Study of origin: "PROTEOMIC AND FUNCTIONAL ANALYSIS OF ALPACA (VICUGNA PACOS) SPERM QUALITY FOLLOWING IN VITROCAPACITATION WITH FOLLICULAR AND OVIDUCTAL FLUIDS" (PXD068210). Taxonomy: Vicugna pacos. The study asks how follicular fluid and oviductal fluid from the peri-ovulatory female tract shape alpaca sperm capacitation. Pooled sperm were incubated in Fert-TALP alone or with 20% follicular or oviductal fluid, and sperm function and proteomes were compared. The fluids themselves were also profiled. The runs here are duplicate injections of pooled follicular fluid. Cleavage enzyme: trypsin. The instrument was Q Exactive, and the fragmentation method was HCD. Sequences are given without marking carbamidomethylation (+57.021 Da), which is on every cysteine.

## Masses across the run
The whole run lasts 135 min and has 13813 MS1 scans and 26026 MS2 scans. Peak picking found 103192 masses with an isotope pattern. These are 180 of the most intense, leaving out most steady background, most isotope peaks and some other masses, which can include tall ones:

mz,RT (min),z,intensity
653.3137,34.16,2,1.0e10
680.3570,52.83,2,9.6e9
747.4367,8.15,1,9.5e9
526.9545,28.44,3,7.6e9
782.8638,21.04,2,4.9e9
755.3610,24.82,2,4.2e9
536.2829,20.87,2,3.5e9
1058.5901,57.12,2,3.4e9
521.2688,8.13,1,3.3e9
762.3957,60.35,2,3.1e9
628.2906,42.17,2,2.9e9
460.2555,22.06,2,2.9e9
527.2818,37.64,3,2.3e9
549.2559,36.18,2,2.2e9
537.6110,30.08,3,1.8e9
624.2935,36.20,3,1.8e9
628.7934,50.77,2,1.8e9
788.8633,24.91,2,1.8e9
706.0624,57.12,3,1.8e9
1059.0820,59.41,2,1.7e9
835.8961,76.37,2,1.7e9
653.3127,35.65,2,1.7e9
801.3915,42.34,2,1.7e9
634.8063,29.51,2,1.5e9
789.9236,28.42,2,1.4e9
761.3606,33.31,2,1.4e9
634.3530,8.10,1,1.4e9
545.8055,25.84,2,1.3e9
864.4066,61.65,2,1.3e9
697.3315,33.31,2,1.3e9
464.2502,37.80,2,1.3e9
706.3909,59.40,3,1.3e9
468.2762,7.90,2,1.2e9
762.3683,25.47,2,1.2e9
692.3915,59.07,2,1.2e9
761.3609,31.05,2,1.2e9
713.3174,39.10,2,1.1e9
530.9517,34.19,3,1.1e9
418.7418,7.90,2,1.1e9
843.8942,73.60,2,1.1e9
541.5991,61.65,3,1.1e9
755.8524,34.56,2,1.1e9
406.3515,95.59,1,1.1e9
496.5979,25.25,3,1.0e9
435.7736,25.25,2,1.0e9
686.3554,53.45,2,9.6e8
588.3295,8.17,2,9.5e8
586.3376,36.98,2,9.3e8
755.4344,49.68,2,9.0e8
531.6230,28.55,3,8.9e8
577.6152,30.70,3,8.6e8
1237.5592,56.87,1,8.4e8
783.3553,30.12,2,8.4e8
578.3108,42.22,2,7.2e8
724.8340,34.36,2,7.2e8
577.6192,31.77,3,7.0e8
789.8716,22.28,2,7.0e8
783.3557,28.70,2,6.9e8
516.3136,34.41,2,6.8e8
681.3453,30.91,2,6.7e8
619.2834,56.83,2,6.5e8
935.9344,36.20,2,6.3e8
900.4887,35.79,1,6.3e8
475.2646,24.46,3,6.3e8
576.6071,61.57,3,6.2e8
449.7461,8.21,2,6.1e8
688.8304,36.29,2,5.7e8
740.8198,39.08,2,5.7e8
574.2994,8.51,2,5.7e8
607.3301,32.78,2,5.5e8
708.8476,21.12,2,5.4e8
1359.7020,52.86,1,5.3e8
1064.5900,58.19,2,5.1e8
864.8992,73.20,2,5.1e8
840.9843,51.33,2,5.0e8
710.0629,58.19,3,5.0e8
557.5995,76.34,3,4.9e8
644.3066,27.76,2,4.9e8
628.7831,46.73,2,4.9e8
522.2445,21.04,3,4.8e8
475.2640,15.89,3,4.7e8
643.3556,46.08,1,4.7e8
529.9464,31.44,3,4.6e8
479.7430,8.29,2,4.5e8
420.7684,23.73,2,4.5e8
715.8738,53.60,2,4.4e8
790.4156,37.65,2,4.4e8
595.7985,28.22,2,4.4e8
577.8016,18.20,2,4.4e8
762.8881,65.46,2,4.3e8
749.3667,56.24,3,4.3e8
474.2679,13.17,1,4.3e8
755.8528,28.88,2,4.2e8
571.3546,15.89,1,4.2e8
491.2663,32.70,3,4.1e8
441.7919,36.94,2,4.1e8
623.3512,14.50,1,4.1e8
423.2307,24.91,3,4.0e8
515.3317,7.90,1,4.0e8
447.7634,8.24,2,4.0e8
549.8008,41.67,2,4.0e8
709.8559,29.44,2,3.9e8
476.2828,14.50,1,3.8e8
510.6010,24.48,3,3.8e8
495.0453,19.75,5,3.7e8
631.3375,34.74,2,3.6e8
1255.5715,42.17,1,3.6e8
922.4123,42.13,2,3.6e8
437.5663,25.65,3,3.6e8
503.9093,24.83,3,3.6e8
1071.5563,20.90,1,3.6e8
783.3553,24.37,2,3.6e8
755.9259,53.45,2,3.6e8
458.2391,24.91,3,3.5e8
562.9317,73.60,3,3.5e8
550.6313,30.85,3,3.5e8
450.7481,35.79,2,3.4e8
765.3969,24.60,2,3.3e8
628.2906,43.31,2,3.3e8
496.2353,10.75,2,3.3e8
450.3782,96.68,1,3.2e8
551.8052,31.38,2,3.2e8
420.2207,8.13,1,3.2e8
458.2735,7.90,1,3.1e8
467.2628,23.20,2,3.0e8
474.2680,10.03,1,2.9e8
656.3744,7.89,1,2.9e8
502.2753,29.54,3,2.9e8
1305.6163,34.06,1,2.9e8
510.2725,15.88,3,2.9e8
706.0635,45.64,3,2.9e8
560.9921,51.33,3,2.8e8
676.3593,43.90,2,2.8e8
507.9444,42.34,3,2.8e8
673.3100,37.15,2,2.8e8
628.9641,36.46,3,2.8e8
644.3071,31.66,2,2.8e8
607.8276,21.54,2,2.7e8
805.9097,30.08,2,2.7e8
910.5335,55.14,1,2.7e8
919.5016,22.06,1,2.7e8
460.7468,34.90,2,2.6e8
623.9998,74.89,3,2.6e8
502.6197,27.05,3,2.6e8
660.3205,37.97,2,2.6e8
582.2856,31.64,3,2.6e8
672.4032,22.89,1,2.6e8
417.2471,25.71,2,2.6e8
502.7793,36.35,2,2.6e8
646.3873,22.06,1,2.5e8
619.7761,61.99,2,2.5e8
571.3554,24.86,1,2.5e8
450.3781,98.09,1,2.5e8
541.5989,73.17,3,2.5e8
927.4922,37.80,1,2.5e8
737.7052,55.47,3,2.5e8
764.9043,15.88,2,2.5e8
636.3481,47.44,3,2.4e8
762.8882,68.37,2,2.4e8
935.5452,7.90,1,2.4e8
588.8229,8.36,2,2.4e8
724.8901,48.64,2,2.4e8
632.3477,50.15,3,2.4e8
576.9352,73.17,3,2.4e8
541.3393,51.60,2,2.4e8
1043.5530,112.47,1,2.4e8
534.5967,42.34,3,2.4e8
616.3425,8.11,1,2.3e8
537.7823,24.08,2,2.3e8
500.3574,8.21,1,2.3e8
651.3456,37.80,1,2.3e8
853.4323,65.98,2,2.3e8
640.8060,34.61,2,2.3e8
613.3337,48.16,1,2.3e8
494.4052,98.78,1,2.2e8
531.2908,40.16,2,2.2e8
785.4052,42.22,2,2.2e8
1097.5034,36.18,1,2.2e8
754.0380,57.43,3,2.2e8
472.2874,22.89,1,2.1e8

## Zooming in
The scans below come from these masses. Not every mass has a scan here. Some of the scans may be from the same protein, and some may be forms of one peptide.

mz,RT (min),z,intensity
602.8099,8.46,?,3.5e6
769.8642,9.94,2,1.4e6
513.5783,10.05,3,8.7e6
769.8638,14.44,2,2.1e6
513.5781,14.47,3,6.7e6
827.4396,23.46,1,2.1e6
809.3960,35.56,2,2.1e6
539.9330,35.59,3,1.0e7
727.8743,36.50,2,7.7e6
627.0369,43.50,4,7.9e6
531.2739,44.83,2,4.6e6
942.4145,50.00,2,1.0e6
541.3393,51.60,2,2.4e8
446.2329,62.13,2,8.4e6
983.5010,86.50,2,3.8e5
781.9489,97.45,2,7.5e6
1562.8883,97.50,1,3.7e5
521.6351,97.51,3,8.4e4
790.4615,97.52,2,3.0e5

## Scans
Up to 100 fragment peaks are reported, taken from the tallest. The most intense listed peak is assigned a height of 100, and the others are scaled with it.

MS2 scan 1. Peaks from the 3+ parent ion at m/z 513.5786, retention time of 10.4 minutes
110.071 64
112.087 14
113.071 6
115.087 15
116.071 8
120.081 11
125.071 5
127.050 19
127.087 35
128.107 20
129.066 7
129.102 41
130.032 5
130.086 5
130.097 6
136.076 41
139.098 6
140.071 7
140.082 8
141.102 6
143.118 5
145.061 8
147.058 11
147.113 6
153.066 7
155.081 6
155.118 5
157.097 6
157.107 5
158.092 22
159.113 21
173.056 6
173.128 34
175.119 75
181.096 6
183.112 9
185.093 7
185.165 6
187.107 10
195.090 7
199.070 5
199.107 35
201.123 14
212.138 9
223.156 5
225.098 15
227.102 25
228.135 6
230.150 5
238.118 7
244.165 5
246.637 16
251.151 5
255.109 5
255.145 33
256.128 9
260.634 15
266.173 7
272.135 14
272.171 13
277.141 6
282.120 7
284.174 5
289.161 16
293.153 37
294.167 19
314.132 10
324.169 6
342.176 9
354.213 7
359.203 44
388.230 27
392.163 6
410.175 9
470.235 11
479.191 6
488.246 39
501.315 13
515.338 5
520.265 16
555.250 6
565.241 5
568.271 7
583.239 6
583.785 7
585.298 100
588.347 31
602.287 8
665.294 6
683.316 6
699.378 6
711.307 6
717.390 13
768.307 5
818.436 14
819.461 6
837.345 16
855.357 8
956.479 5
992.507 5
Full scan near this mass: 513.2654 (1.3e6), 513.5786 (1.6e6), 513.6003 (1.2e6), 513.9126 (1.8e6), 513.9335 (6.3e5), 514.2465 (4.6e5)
Proposed peptide: GDSVSHGAGSVPESPR
Chance of being right: 0.99
Peak identities: 585.298 is y5; 175.119 is y1; 110.071 is immonium H; 359.203 is y3; 488.246 is y4; 293.153 is y5^2; 255.145 is y2-NH3; 158.092 is y1-NH3; 837.345 is b10-H2O; 112.087 is immonium R-NH3; 272.171 is y2; 470.235 is y4-H2O; 314.132 is int PES; 342.176 is y3-NH3; 855.357 is b10; 145.061 is a2; 282.120 is int SHG; 568.271 is y5-NH3; 173.056 is b2; 324.169 is int VSH; 711.307 is b8; 157.107 is y1-H2O; 956.479 is y10; 565.241 is b6-H2O

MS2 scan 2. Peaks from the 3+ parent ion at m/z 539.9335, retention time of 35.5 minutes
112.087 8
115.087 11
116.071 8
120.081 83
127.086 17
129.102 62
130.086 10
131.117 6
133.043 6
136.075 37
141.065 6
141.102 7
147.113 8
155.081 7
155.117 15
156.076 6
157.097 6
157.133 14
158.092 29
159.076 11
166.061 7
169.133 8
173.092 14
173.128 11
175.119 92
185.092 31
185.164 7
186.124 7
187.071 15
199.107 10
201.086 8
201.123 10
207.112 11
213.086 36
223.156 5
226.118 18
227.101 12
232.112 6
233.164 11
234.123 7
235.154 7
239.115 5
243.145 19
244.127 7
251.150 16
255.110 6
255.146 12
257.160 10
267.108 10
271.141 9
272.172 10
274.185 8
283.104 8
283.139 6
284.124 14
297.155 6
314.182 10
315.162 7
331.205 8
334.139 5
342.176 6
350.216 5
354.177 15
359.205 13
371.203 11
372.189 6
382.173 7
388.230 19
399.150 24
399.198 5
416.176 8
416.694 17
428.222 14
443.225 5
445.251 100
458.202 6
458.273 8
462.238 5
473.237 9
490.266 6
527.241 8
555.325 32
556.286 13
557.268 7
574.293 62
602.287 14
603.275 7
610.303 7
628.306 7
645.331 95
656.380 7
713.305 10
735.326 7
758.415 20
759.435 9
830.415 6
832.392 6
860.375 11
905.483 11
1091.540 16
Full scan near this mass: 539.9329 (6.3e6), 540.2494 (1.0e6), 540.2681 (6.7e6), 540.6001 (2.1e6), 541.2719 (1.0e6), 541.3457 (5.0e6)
Proposed peptide: PDADKGEFLAEGGGVR
Chance of being right: 0.99
Peak identities: 445.251 is y5; 645.331 is y7; 175.119 is y1; 120.081 is immonium F; 129.102 is int GV-CO; 574.293 is y6; 213.086 is b2; 185.092 is a2; 158.092 is y1-NH3; 399.150 is b4; 758.415 is y8; 388.230 is y4; 1091.540 is y11; 187.071 is int DA; 284.124 is b3; 428.222 is y5-NH3; 173.092 is int AE-CO; 556.286 is y6-H2O; 860.375 is b8; 159.076 is int DA-CO; 905.483 is y9; 371.203 is y4-NH3; 314.182 is y3-NH3; 713.305 is b7; 257.160 is y2-NH3; 271.141 is int GGGV; 201.086 is int AE; 331.205 is y3; 274.185 is y2; 112.087 is immonium R-NH3; 527.241 is b5; 557.268 is y6-NH3; 186.124 is int KG; 244.127 is int DK; 628.306 is y7-NH3; 372.189 is int ADKG; 157.097 is int GV; 334.139 is int GEF

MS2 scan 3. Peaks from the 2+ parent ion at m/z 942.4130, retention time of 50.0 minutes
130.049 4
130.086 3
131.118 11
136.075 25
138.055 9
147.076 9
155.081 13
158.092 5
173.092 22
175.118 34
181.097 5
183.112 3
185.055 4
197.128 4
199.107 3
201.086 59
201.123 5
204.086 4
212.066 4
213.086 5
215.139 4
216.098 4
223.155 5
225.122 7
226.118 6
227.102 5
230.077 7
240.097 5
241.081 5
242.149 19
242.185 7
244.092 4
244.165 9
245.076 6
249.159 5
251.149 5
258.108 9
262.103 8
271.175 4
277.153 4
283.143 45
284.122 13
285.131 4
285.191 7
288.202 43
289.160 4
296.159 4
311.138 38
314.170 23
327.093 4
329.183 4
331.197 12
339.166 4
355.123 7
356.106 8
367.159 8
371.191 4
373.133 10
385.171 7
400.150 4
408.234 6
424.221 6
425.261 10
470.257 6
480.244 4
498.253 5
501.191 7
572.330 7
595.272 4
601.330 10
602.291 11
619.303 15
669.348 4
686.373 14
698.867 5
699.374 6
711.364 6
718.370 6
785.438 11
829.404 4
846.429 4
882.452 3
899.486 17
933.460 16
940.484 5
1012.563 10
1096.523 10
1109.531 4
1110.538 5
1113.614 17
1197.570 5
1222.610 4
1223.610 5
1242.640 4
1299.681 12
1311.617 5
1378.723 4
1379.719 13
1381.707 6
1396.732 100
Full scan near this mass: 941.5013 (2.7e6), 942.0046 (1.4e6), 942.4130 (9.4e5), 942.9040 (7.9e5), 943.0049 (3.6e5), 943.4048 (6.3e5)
Proposed peptide: DNNNDNTYSQVSEDLR
Chance of being right: 0.90
Peak identities: 288.202 is y2; 175.118 is y1; 136.075 is immonium Y; 933.460 is y8; 619.303 is y5; 1096.523 is y9; 230.077 is b2; 718.370 is y6; 1311.617 is y11; 1197.570 is y10; 158.092 is y1-NH3; 212.066 is b2-H2O; 271.175 is y2-NH3; 829.404 is y7-NH3; 846.429 is y7; 327.093 is b3-NH3

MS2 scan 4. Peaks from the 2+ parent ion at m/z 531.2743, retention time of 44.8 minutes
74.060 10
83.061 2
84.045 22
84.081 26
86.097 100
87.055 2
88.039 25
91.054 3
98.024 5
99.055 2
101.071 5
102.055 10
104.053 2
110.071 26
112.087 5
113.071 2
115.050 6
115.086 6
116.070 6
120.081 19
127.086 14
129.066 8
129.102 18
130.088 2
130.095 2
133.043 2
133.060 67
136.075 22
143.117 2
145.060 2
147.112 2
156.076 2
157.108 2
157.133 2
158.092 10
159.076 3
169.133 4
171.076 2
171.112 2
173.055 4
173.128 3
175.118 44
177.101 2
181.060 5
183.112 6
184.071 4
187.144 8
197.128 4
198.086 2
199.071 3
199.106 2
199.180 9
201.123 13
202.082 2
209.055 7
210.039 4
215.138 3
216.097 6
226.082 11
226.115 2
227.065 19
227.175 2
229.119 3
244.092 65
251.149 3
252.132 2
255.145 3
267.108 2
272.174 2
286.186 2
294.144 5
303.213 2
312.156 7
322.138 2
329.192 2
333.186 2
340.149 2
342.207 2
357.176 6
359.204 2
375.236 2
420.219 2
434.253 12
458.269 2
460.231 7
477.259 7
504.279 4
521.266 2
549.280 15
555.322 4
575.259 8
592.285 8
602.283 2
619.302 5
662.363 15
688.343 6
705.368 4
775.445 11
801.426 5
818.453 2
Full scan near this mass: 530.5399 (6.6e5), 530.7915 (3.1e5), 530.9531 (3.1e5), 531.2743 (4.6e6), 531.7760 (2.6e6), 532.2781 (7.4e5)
Proposed peptide: DQLIDMK[Carbamyl]R
Chance of being right: 0.70
Peak identities: 86.097 is immonium L/I; 244.092 is b2; 175.118 is y1; 88.039 is a1; 84.045 is immonium Q-NH3; 227.065 is b2-NH3; 226.082 is b2-H2O; 158.092 is y1-NH3; 575.259 is y4-NH3; 592.285 is y4; 460.231 is y3-NH3; 477.259 is y3; 216.097 is a2; 688.343 is y5-NH3; 357.176 is b3; 101.071 is immonium Q; 801.426 is y6-NH3; 112.087 is immonium R-NH3; 705.368 is y5; 104.053 is immonium M; 818.453 is y6; 329.192 is y2-NH3; 340.149 is b3-NH3; 157.108 is y1-H2O

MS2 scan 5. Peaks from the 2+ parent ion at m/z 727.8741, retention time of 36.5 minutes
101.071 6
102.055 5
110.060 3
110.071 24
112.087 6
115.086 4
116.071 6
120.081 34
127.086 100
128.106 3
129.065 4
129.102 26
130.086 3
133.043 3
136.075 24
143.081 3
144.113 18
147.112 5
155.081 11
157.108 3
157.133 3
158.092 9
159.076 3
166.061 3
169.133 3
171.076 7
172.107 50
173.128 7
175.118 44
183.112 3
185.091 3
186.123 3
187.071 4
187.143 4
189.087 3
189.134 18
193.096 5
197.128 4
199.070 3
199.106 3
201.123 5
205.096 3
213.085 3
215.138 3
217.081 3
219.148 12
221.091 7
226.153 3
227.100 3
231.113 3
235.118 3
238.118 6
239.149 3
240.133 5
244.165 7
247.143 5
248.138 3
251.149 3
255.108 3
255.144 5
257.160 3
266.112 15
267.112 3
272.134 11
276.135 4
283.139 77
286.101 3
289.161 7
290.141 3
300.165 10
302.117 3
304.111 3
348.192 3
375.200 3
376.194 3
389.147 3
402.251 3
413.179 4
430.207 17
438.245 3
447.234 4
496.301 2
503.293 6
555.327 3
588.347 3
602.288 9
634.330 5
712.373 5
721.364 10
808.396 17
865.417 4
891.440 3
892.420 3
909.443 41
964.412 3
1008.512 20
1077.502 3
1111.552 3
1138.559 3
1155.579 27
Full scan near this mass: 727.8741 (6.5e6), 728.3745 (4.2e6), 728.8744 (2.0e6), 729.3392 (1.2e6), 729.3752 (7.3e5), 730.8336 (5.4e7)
Proposed peptide: [Carbamyl]-KQFVTSSMTINR
Chance of being right: 0.60
Close rivals: K[Carbamyl]QFVTSSMTINR [0.30]
Peak identities under the best match: 283.139 is b2-NH3; 172.107 is b1; 175.118 is y1; 909.443 is y8; 120.081 is immonium F; 1155.579 is y10; 1008.512 is y9; 144.113 is a1; 430.207 is b3-NH3; 808.396 is y7; 219.148 is int FV-CO; 272.134 is y2-NH3; 721.364 is y6; 300.165 is b2; 158.092 is y1-NH3; 171.076 is int TS-H2O; 289.161 is y2; 173.128 is int VT-CO; 503.293 is y4; 112.087 is immonium R-NH3; 101.071 is immonium Q; 247.143 is int FV; 201.123 is int VT; 634.330 is y5; 447.234 is b3; 187.143 is int TI-CO; 276.135 is int QF; 197.128 is int TI-H2O; 891.440 is y8-H2O; 892.420 is y8-NH3; 248.138 is int QF-CO; 183.112 is int VT-H2O; 189.087 is int TS; 215.138 is int TI; 1138.559 is y10-NH3; 157.108 is y1-H2O; 375.200 is int QFV; 348.192 is int FVT

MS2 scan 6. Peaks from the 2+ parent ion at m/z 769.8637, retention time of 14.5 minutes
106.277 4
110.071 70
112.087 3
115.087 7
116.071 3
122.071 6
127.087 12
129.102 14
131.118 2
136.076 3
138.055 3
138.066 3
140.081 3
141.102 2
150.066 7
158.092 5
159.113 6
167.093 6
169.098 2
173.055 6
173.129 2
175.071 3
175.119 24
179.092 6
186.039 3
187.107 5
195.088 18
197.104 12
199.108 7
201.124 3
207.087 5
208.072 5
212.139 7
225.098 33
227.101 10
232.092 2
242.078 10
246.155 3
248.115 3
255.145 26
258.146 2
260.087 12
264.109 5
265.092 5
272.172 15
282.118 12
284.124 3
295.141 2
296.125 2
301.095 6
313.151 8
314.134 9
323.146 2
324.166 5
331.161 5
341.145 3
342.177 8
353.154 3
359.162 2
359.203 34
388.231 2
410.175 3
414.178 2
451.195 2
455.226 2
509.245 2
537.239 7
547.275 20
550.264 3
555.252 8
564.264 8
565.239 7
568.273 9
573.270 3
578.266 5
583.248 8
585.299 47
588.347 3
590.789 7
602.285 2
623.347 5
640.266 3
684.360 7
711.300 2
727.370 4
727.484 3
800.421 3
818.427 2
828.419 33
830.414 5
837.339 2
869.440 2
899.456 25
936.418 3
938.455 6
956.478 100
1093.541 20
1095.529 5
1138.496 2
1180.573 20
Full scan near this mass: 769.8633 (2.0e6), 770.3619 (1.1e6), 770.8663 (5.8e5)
The same neutral mass as scan 1, at another charge, but 4 min later. The peaks in common include scan 1's b2, b8, y1, y2, y3, y5 and y10.
Proposed peptide: GDSVSHGAGSVPESPR
Chance of being right: 0.99
Peak identities: 956.478 is y10; 110.071 is immonium H; 585.299 is y5; 359.203 is y3; 828.419 is y8; 225.098 is int SH; 255.145 is y2-NH3; 899.456 is y9; 175.119 is y1; 547.275 is y11^2; 1180.573 is y12; 1093.541 is y11; 195.088 is int HG; 272.172 is y2; 197.104 is int SH-CO; 282.118 is int SHG; 260.087 is b3; 227.101 is int PE; 242.078 is b3-H2O; 568.273 is y5-NH3; 314.134 is int PES; 342.177 is y3-NH3; 583.248 is b6; 555.252 is a6; 565.239 is b6-H2O; 684.360 is y6; 199.108 is int PE-CO; 590.789 is y12^2; 159.113 is int SV-CO; 167.093 is int HG-CO; 173.055 is b2; 207.087 is int SH-H2O; 264.109 is int SHG-H2O; 187.107 is int SV; 324.166 is int VSH; 158.092 is y1-NH3; 353.154 is int SHGA; 936.418 is b11-H2O; 112.087 is immonium R-NH3; 341.145 is b4-H2O; 640.266 is b7; 296.125 is int PES-H2O; 232.092 is a3; 169.098 is int SV-H2O; 711.300 is b8; 323.146 is int HGAG; 837.339 is b10-H2O

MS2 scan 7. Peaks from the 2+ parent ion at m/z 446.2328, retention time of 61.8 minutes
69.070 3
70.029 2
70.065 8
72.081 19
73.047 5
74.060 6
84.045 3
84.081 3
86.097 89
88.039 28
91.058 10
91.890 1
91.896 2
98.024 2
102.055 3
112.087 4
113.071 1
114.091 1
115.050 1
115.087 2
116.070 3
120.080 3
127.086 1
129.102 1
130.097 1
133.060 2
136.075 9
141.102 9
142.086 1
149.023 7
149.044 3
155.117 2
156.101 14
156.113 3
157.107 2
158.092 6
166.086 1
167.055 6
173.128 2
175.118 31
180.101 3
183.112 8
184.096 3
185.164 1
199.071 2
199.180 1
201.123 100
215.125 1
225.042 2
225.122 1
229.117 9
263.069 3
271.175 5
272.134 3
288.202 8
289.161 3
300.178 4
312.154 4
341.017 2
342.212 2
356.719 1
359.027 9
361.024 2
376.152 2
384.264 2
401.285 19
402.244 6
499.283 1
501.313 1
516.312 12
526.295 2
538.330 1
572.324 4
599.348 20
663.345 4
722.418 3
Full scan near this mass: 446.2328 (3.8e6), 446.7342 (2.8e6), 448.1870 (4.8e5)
Proposed peptide: DIM[Oxidation]DLLR
Chance of being right: 0.80
Peak identities: 201.123 is a2; 86.097 is immonium L/I; 175.118 is y1; 88.039 is a1; 599.348 is y5-CH4SO; 401.285 is y3; 516.312 is y4; 229.117 is b2; 288.202 is y2; 158.092 is y1-NH3; 271.175 is y2-NH3; 312.154 is b3-CH4SO; 112.087 is immonium R-NH3; 663.345 is y5; 263.069 is int M[Oxidation]D; 376.152 is b3; 157.107 is y1-H2O; 499.283 is y4-NH3

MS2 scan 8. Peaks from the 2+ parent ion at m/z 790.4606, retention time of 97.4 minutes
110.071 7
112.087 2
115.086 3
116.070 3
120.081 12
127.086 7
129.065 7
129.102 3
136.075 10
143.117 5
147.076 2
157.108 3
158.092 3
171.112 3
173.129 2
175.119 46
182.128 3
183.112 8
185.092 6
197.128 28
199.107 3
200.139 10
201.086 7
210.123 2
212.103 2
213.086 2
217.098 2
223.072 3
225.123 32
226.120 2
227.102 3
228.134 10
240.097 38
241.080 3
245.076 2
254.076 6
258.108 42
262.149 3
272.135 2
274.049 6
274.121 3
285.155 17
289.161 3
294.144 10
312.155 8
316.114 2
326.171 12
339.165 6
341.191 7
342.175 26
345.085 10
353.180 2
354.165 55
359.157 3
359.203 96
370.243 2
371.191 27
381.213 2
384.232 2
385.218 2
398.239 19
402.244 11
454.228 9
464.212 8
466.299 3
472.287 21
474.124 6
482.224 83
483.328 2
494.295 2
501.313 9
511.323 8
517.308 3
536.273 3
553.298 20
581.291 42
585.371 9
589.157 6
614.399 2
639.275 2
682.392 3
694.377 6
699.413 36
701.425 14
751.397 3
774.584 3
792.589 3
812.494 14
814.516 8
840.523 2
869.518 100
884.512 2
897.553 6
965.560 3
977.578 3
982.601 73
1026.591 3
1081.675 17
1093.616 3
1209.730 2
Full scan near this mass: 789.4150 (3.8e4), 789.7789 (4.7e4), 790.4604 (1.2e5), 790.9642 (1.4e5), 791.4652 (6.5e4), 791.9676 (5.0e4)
Proposed peptide: QLEQVIGINLLPSR
Chance of being right: 0.90
Close rivals: QELQVIGINLLPSR [0.05]
Peak identities under the best match: 869.518 is y8; 359.203 is y3; 482.224 is b4-NH3; 982.601 is y9; 354.165 is b3-NH3; 175.119 is y1; 581.291 is b5-NH3; 258.108 is int EQ; 240.097 is int EQ-H2O; 699.413 is y6; 225.123 is b2-NH3; 371.191 is b3; 342.175 is y3-NH3; 472.287 is y4; 398.239 is y7-NH3^2; 1081.675 is y10; 285.155 is int GIN; 812.494 is y7; 200.139 is int QV-CO; 228.134 is int QV; 585.371 is y5; 341.191 is y3-H2O; 694.377 is b6-NH3; 185.092 is int PS; 143.117 is int IG-CO; 158.092 is y1-NH3; 157.108 is y1-H2O; 682.392 is y6-NH3; 751.397 is b7-NH3; 171.112 is int IG; 262.149 is y2; 353.180 is b3-H2O; 112.087 is immonium R-NH3; 1209.730 is y11

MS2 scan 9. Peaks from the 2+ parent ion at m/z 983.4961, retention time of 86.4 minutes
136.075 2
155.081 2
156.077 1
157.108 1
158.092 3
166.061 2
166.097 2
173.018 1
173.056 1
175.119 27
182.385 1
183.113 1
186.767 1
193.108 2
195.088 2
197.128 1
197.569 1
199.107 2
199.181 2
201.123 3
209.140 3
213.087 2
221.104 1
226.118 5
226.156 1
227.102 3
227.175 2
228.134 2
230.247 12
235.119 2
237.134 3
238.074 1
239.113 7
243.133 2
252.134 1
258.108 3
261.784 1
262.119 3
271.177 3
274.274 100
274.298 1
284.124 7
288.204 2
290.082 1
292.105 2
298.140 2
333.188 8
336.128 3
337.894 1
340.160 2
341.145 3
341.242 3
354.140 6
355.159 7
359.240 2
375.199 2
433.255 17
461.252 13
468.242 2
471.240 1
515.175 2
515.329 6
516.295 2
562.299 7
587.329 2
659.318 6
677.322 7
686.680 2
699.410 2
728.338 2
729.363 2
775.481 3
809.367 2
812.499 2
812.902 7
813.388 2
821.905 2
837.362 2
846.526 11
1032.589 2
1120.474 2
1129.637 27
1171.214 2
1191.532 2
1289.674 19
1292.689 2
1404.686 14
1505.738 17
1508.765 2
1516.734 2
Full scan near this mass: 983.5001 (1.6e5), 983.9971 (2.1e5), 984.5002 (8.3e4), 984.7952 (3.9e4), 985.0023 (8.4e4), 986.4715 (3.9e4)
Proposed peptide: [Gln->pyro-Glu]-QLVHTDCPGEALFNLLR
Chance of being right: 0.99
Peak identities: 1129.637 is y10; 175.119 is y1; 1289.674 is y11; 433.255 is a4; 1505.738 is y13; 1404.686 is y12; 461.252 is b4; 846.526 is y7; 562.299 is b5; 239.113 is int HT; 284.124 is int PGE; 677.322 is b6; 812.902 is y14-H2O^2; 355.159 is int PGEA; 515.329 is y4; 659.318 is b6-H2O; 354.140 is int HTD; 775.481 is y6; 158.092 is y1-NH3; 237.134 is int VH; 336.128 is int HTD-H2O; 209.140 is int VH-CO; 262.119 is int FN; 271.177 is y2-NH3; 258.108 is int GEA; 1032.589 is y9; 288.204 is y2; 1120.474 is b10; 837.362 is b7; 809.367 is a7; 813.388 is y14-NH3^2; 468.242 is int PGEAL; 821.905 is y14^2; 1191.532 is b11; 155.081 is int PG; 228.134 is int NL; 199.181 is int LL-CO; 227.175 is int LL; 221.104 is int HT-H2O; 197.128 is a2; 157.108 is y1-H2O

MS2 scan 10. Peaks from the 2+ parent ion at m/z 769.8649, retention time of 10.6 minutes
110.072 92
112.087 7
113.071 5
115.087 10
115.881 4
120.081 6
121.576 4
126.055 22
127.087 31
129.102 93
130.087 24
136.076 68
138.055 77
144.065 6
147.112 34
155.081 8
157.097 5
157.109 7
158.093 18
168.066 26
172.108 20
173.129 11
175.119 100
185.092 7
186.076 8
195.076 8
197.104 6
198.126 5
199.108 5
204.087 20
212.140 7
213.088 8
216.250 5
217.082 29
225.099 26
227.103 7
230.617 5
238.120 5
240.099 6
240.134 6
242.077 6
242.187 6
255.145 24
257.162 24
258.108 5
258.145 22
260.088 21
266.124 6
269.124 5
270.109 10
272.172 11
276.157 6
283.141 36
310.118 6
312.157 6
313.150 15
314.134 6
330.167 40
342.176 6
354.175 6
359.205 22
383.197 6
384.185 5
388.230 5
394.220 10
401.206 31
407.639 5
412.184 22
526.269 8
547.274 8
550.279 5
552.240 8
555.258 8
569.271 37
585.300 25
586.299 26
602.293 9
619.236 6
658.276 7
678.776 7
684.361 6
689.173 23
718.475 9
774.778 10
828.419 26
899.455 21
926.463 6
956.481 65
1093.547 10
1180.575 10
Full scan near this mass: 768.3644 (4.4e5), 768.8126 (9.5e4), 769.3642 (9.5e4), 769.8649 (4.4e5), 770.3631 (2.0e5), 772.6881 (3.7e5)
Same neutral mass as scan 1, at another charge and at about the same time. Shared peaks include that scan's y1, y2, y3, y5 and y10.
Proposed peptide: GDSVSHGAGSVPESPR
Chance of being right: 0.99
Peak identities: 175.119 is y1; 110.072 is immonium H; 956.481 is y10; 828.419 is y8; 585.300 is y5; 255.145 is y2-NH3; 359.205 is y3; 260.088 is b3; 899.455 is y9; 158.093 is y1-NH3; 272.172 is y2; 1180.575 is y12; 1093.547 is y11; 547.274 is y11^2; 112.087 is immonium R-NH3; 157.109 is y1-H2O; 266.124 is int HGA; 342.176 is y3-NH3; 242.077 is b3-H2O; 314.134 is int PES

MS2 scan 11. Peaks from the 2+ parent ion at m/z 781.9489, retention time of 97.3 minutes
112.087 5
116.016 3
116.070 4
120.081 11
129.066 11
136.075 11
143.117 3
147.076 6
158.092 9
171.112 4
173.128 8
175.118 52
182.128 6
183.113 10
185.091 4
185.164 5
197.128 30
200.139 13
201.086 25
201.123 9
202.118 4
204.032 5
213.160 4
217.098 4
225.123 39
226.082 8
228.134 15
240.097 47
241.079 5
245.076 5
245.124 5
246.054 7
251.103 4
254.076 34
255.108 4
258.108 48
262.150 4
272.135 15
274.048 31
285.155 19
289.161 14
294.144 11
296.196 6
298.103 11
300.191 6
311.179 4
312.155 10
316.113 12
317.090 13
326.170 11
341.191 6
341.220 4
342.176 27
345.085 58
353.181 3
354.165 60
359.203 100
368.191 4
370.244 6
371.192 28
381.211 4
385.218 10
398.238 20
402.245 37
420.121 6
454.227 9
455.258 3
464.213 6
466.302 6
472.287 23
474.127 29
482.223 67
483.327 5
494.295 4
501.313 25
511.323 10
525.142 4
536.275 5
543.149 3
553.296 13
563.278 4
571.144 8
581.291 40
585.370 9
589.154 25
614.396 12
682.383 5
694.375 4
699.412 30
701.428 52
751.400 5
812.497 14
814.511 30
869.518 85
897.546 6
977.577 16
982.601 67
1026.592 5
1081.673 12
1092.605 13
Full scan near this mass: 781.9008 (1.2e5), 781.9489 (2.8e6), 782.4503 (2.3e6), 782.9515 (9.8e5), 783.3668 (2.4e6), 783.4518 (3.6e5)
Compared with scan 8, this peptide measures about 17.02 Da lighter. Recurring here: scan 8's y3, y4, y5, y6, y7, y8, y9 and y10. Moved by the same mass: scan 8's b3 to 354.165.
Proposed peptide: [Gln->pyro-Glu]-QLEQVIGINLLPSR
Chance of being right: 0.99
Peak identities: 359.203 is y3; 869.518 is y8; 982.601 is y9; 482.223 is b4; 354.165 is b3; 175.118 is y1; 258.108 is int EQ; 240.097 is int EQ-H2O; 581.291 is b5; 225.123 is b2; 197.128 is a2; 699.412 is y6; 371.192 is int LEQ; 342.176 is y3-NH3; 472.287 is y4; 398.238 is y7-NH3^2; 285.155 is int GIN; 228.134 is int QV; 812.497 is y7; 200.139 is int QV-CO; 553.296 is a5; 1081.673 is y10; 326.170 is a3; 454.227 is a4; 585.370 is y5; 158.092 is y1-NH3; 464.213 is b4-H2O; 341.191 is y3-H2O; 245.124 is y2-NH3; 185.164 is int VI-CO; 751.400 is b7; 112.087 is immonium R-NH3; 682.383 is y6-NH3; 171.112 is int IG; 213.160 is int VI; 185.091 is int PS; 262.150 is y2; 563.278 is b5-H2O; 694.375 is b6; 143.117 is int IG-CO; 455.258 is y4-NH3; 353.181 is int LEQ-H2O

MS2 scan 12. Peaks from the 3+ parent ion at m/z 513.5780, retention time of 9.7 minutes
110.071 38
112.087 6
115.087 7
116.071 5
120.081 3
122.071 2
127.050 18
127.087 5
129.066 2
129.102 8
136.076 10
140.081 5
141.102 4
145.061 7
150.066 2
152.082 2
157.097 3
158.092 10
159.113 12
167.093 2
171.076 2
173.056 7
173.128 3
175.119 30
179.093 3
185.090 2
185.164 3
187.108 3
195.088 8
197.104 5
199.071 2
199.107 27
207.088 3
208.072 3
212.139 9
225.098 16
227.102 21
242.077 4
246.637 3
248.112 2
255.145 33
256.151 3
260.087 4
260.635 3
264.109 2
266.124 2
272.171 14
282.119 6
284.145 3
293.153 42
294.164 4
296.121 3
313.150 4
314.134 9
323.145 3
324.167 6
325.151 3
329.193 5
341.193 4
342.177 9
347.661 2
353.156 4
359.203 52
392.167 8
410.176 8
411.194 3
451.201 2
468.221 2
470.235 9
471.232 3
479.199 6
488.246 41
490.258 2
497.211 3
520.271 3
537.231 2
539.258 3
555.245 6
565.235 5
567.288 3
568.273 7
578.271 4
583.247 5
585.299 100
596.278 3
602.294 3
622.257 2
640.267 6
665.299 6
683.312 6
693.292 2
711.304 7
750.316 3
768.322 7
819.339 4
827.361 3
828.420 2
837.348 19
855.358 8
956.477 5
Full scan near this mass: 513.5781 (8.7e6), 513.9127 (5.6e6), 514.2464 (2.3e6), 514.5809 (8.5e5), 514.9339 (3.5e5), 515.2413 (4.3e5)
The same neutral mass as scan 6, in a different charge state, but 5 min earlier. The peaks in common include that scan's b7, b8, y1, y2, y3, y5, y8 and y10.
Proposed peptide: GDSVSHGAGSVPESPR
Chance of being right: 0.99
Peak identities: 585.299 is y5; 359.203 is y3; 293.153 is y5^2; 488.246 is y4; 110.071 is immonium H; 255.145 is y2-NH3; 175.119 is y1; 199.107 is int PE-CO; 227.102 is int PE; 837.348 is b10-H2O; 225.098 is int SH; 272.171 is y2; 159.113 is int SV-CO; 158.092 is y1-NH3; 314.134 is int PES; 342.177 is y3-NH3; 470.235 is y4-H2O; 855.358 is b10; 195.088 is int HG; 568.273 is y5-NH3; 173.056 is b2; 711.304 is b8; 145.061 is a2; 768.322 is b9; 282.119 is int SHG; 112.087 is immonium R-NH3; 324.167 is int VSH; 640.267 is b7; 683.312 is a8; 565.235 is b6-H2O; 197.104 is int SH-CO; 956.477 is y10; 583.247 is b6; 260.087 is b3; 353.156 is int SHGA; 242.077 is b3-H2O; 341.193 is y3-H2O; 323.145 is int HGAG; 207.088 is int SH-H2O; 187.108 is int SV; 827.361 is a10; 284.145 is y5-H2O^2; 750.316 is b9-H2O; 567.288 is y5-H2O; 129.066 is int GA; 264.109 is int SHG-H2O; 622.257 is b7-H2O; 828.420 is y8; 167.093 is int HG-CO; 266.124 is int HGA; 693.292 is b8-H2O

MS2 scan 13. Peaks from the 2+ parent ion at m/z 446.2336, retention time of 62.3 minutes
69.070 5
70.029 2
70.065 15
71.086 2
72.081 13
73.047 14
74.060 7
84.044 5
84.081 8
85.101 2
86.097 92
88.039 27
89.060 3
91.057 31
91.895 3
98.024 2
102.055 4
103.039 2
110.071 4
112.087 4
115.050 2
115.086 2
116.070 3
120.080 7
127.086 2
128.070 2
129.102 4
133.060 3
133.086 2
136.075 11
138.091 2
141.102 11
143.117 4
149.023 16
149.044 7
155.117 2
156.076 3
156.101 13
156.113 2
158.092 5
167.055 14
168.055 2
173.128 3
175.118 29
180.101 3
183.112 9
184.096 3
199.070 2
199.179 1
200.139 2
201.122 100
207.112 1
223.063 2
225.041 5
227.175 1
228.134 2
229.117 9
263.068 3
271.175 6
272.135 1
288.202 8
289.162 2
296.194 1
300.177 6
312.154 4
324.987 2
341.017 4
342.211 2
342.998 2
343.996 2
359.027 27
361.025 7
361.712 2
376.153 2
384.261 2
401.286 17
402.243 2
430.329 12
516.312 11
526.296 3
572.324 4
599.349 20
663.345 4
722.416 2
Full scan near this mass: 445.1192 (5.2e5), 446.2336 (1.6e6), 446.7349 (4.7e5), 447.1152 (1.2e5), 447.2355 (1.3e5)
Proposed peptide: DIM[Oxidation]DLLR
Chance of being right: 0.70
Peak identities: 201.122 is a2; 86.097 is immonium L/I; 175.118 is y1; 88.039 is a1; 599.349 is y5-CH4SO; 401.286 is y3; 516.312 is y4; 229.117 is b2; 288.202 is y2; 271.175 is y2-NH3; 158.092 is y1-NH3; 312.154 is b3-CH4SO; 663.345 is y5; 112.087 is immonium R-NH3; 263.068 is int M[Oxidation]D; 376.153 is b3; 384.261 is y3-NH3; 199.179 is int LL-CO; 227.175 is int LL

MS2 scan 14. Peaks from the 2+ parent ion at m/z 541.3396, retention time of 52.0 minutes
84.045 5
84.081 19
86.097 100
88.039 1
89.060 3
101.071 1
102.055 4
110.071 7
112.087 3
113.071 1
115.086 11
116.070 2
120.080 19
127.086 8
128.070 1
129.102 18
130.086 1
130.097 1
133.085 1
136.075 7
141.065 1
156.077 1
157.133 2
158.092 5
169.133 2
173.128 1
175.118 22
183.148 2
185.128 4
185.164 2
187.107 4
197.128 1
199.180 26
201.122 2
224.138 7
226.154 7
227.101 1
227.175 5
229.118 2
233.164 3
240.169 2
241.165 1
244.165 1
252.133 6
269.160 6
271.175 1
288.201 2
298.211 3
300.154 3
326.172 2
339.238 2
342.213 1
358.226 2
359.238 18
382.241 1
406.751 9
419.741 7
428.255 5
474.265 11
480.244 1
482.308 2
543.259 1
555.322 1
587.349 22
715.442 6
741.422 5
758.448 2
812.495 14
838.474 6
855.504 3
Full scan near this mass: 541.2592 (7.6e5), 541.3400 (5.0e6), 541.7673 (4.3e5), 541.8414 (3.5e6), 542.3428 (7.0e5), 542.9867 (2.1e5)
Proposed peptide: none found

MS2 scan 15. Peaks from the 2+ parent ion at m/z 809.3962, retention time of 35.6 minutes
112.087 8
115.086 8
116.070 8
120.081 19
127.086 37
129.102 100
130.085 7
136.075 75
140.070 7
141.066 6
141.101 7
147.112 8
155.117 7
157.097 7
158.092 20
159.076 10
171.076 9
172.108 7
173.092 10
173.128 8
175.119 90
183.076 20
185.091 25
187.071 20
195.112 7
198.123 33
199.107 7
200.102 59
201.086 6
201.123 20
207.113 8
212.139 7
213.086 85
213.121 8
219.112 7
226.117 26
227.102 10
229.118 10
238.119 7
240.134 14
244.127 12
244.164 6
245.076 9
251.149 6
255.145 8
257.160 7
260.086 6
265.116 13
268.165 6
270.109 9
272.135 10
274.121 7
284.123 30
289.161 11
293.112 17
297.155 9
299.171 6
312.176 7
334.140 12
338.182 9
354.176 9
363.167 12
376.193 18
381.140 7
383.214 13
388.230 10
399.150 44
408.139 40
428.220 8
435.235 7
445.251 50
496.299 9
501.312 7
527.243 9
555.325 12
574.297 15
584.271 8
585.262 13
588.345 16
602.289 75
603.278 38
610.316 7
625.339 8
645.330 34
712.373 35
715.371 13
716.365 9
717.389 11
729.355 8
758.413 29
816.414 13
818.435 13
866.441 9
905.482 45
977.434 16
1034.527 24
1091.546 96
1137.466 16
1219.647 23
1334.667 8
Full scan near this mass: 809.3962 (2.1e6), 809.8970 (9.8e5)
Same neutral mass as scan 2, in a different charge state and at about the same time. The peaks in common include that scan's y1, y4, y5, y6, y7, y8, y9 and y11.
Proposed peptide: PDADKGEFLAEGGGVR
Chance of being right: 0.99
Peak identities: 1091.546 is y11; 175.119 is y1; 213.086 is b2; 445.251 is y5; 905.482 is y9; 399.150 is b4; 645.330 is y7; 284.123 is b3; 758.413 is y8; 185.091 is a2; 1034.527 is y10; 1219.647 is y12; 158.092 is y1-NH3; 120.081 is immonium F; 574.297 is y6; 334.140 is int GEF; 388.230 is y4; 527.243 is b5; 112.087 is immonium R-NH3; 584.271 is b6; 428.220 is y5-NH3; 1334.667 is y13; 257.160 is y2-NH3; 381.140 is b4-H2O

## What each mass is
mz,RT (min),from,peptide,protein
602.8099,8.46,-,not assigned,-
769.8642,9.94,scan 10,GDSVSHGAGSVPESPR,FGA
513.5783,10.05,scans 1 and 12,GDSVSHGAGSVPESPR,FGA
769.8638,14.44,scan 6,GDSVSHGAGSVPESPR,FGA
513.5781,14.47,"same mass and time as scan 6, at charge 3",GDSVSHGAGSVPESPR,FGA
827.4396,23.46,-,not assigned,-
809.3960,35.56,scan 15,PDADKGEFLAEGGGVR,FGA
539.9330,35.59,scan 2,PDADKGEFLAEGGGVR,FGA
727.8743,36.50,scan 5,[Carbamyl]-KQFVTSSMTINR (site uncertain),FGA
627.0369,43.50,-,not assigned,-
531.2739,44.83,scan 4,DQLIDMK[Carbamyl]R (uncertain),"FGA, if the peptide is right"
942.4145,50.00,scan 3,DNNNDNTYSQVSEDLR,FGA
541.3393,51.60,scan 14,not assigned,-
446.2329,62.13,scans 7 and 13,DIM[Oxidation]DLLR (uncertain),"FGA, if the peptide is right"
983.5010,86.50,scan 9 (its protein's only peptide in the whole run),[Gln->pyro-Glu]-QLVHTDCPGEALFNLLR,PGLYRP2 (rests on one peptide)
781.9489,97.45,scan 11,[Gln->pyro-Glu]-QLEQVIGINLLPSR,FGA
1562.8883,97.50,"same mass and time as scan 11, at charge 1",[Gln->pyro-Glu]-QLEQVIGINLLPSR,FGA
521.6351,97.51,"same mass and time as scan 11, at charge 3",[Gln->pyro-Glu]-QLEQVIGINLLPSR,FGA
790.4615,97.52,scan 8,QLEQVIGINLLPSR,FGA

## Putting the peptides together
- Scans 1, 2, 3, 5, 6, 8, 10, 11, 12 and 15: 5 peptides of Fibrinogen alpha chain (FGA, A0A6J0AUI1). These scans cover residues 48-63, 148-163, 231-244, 300-315 and 619-630 of its 907 residues. Scans 4, 7 and 13 may belong here too.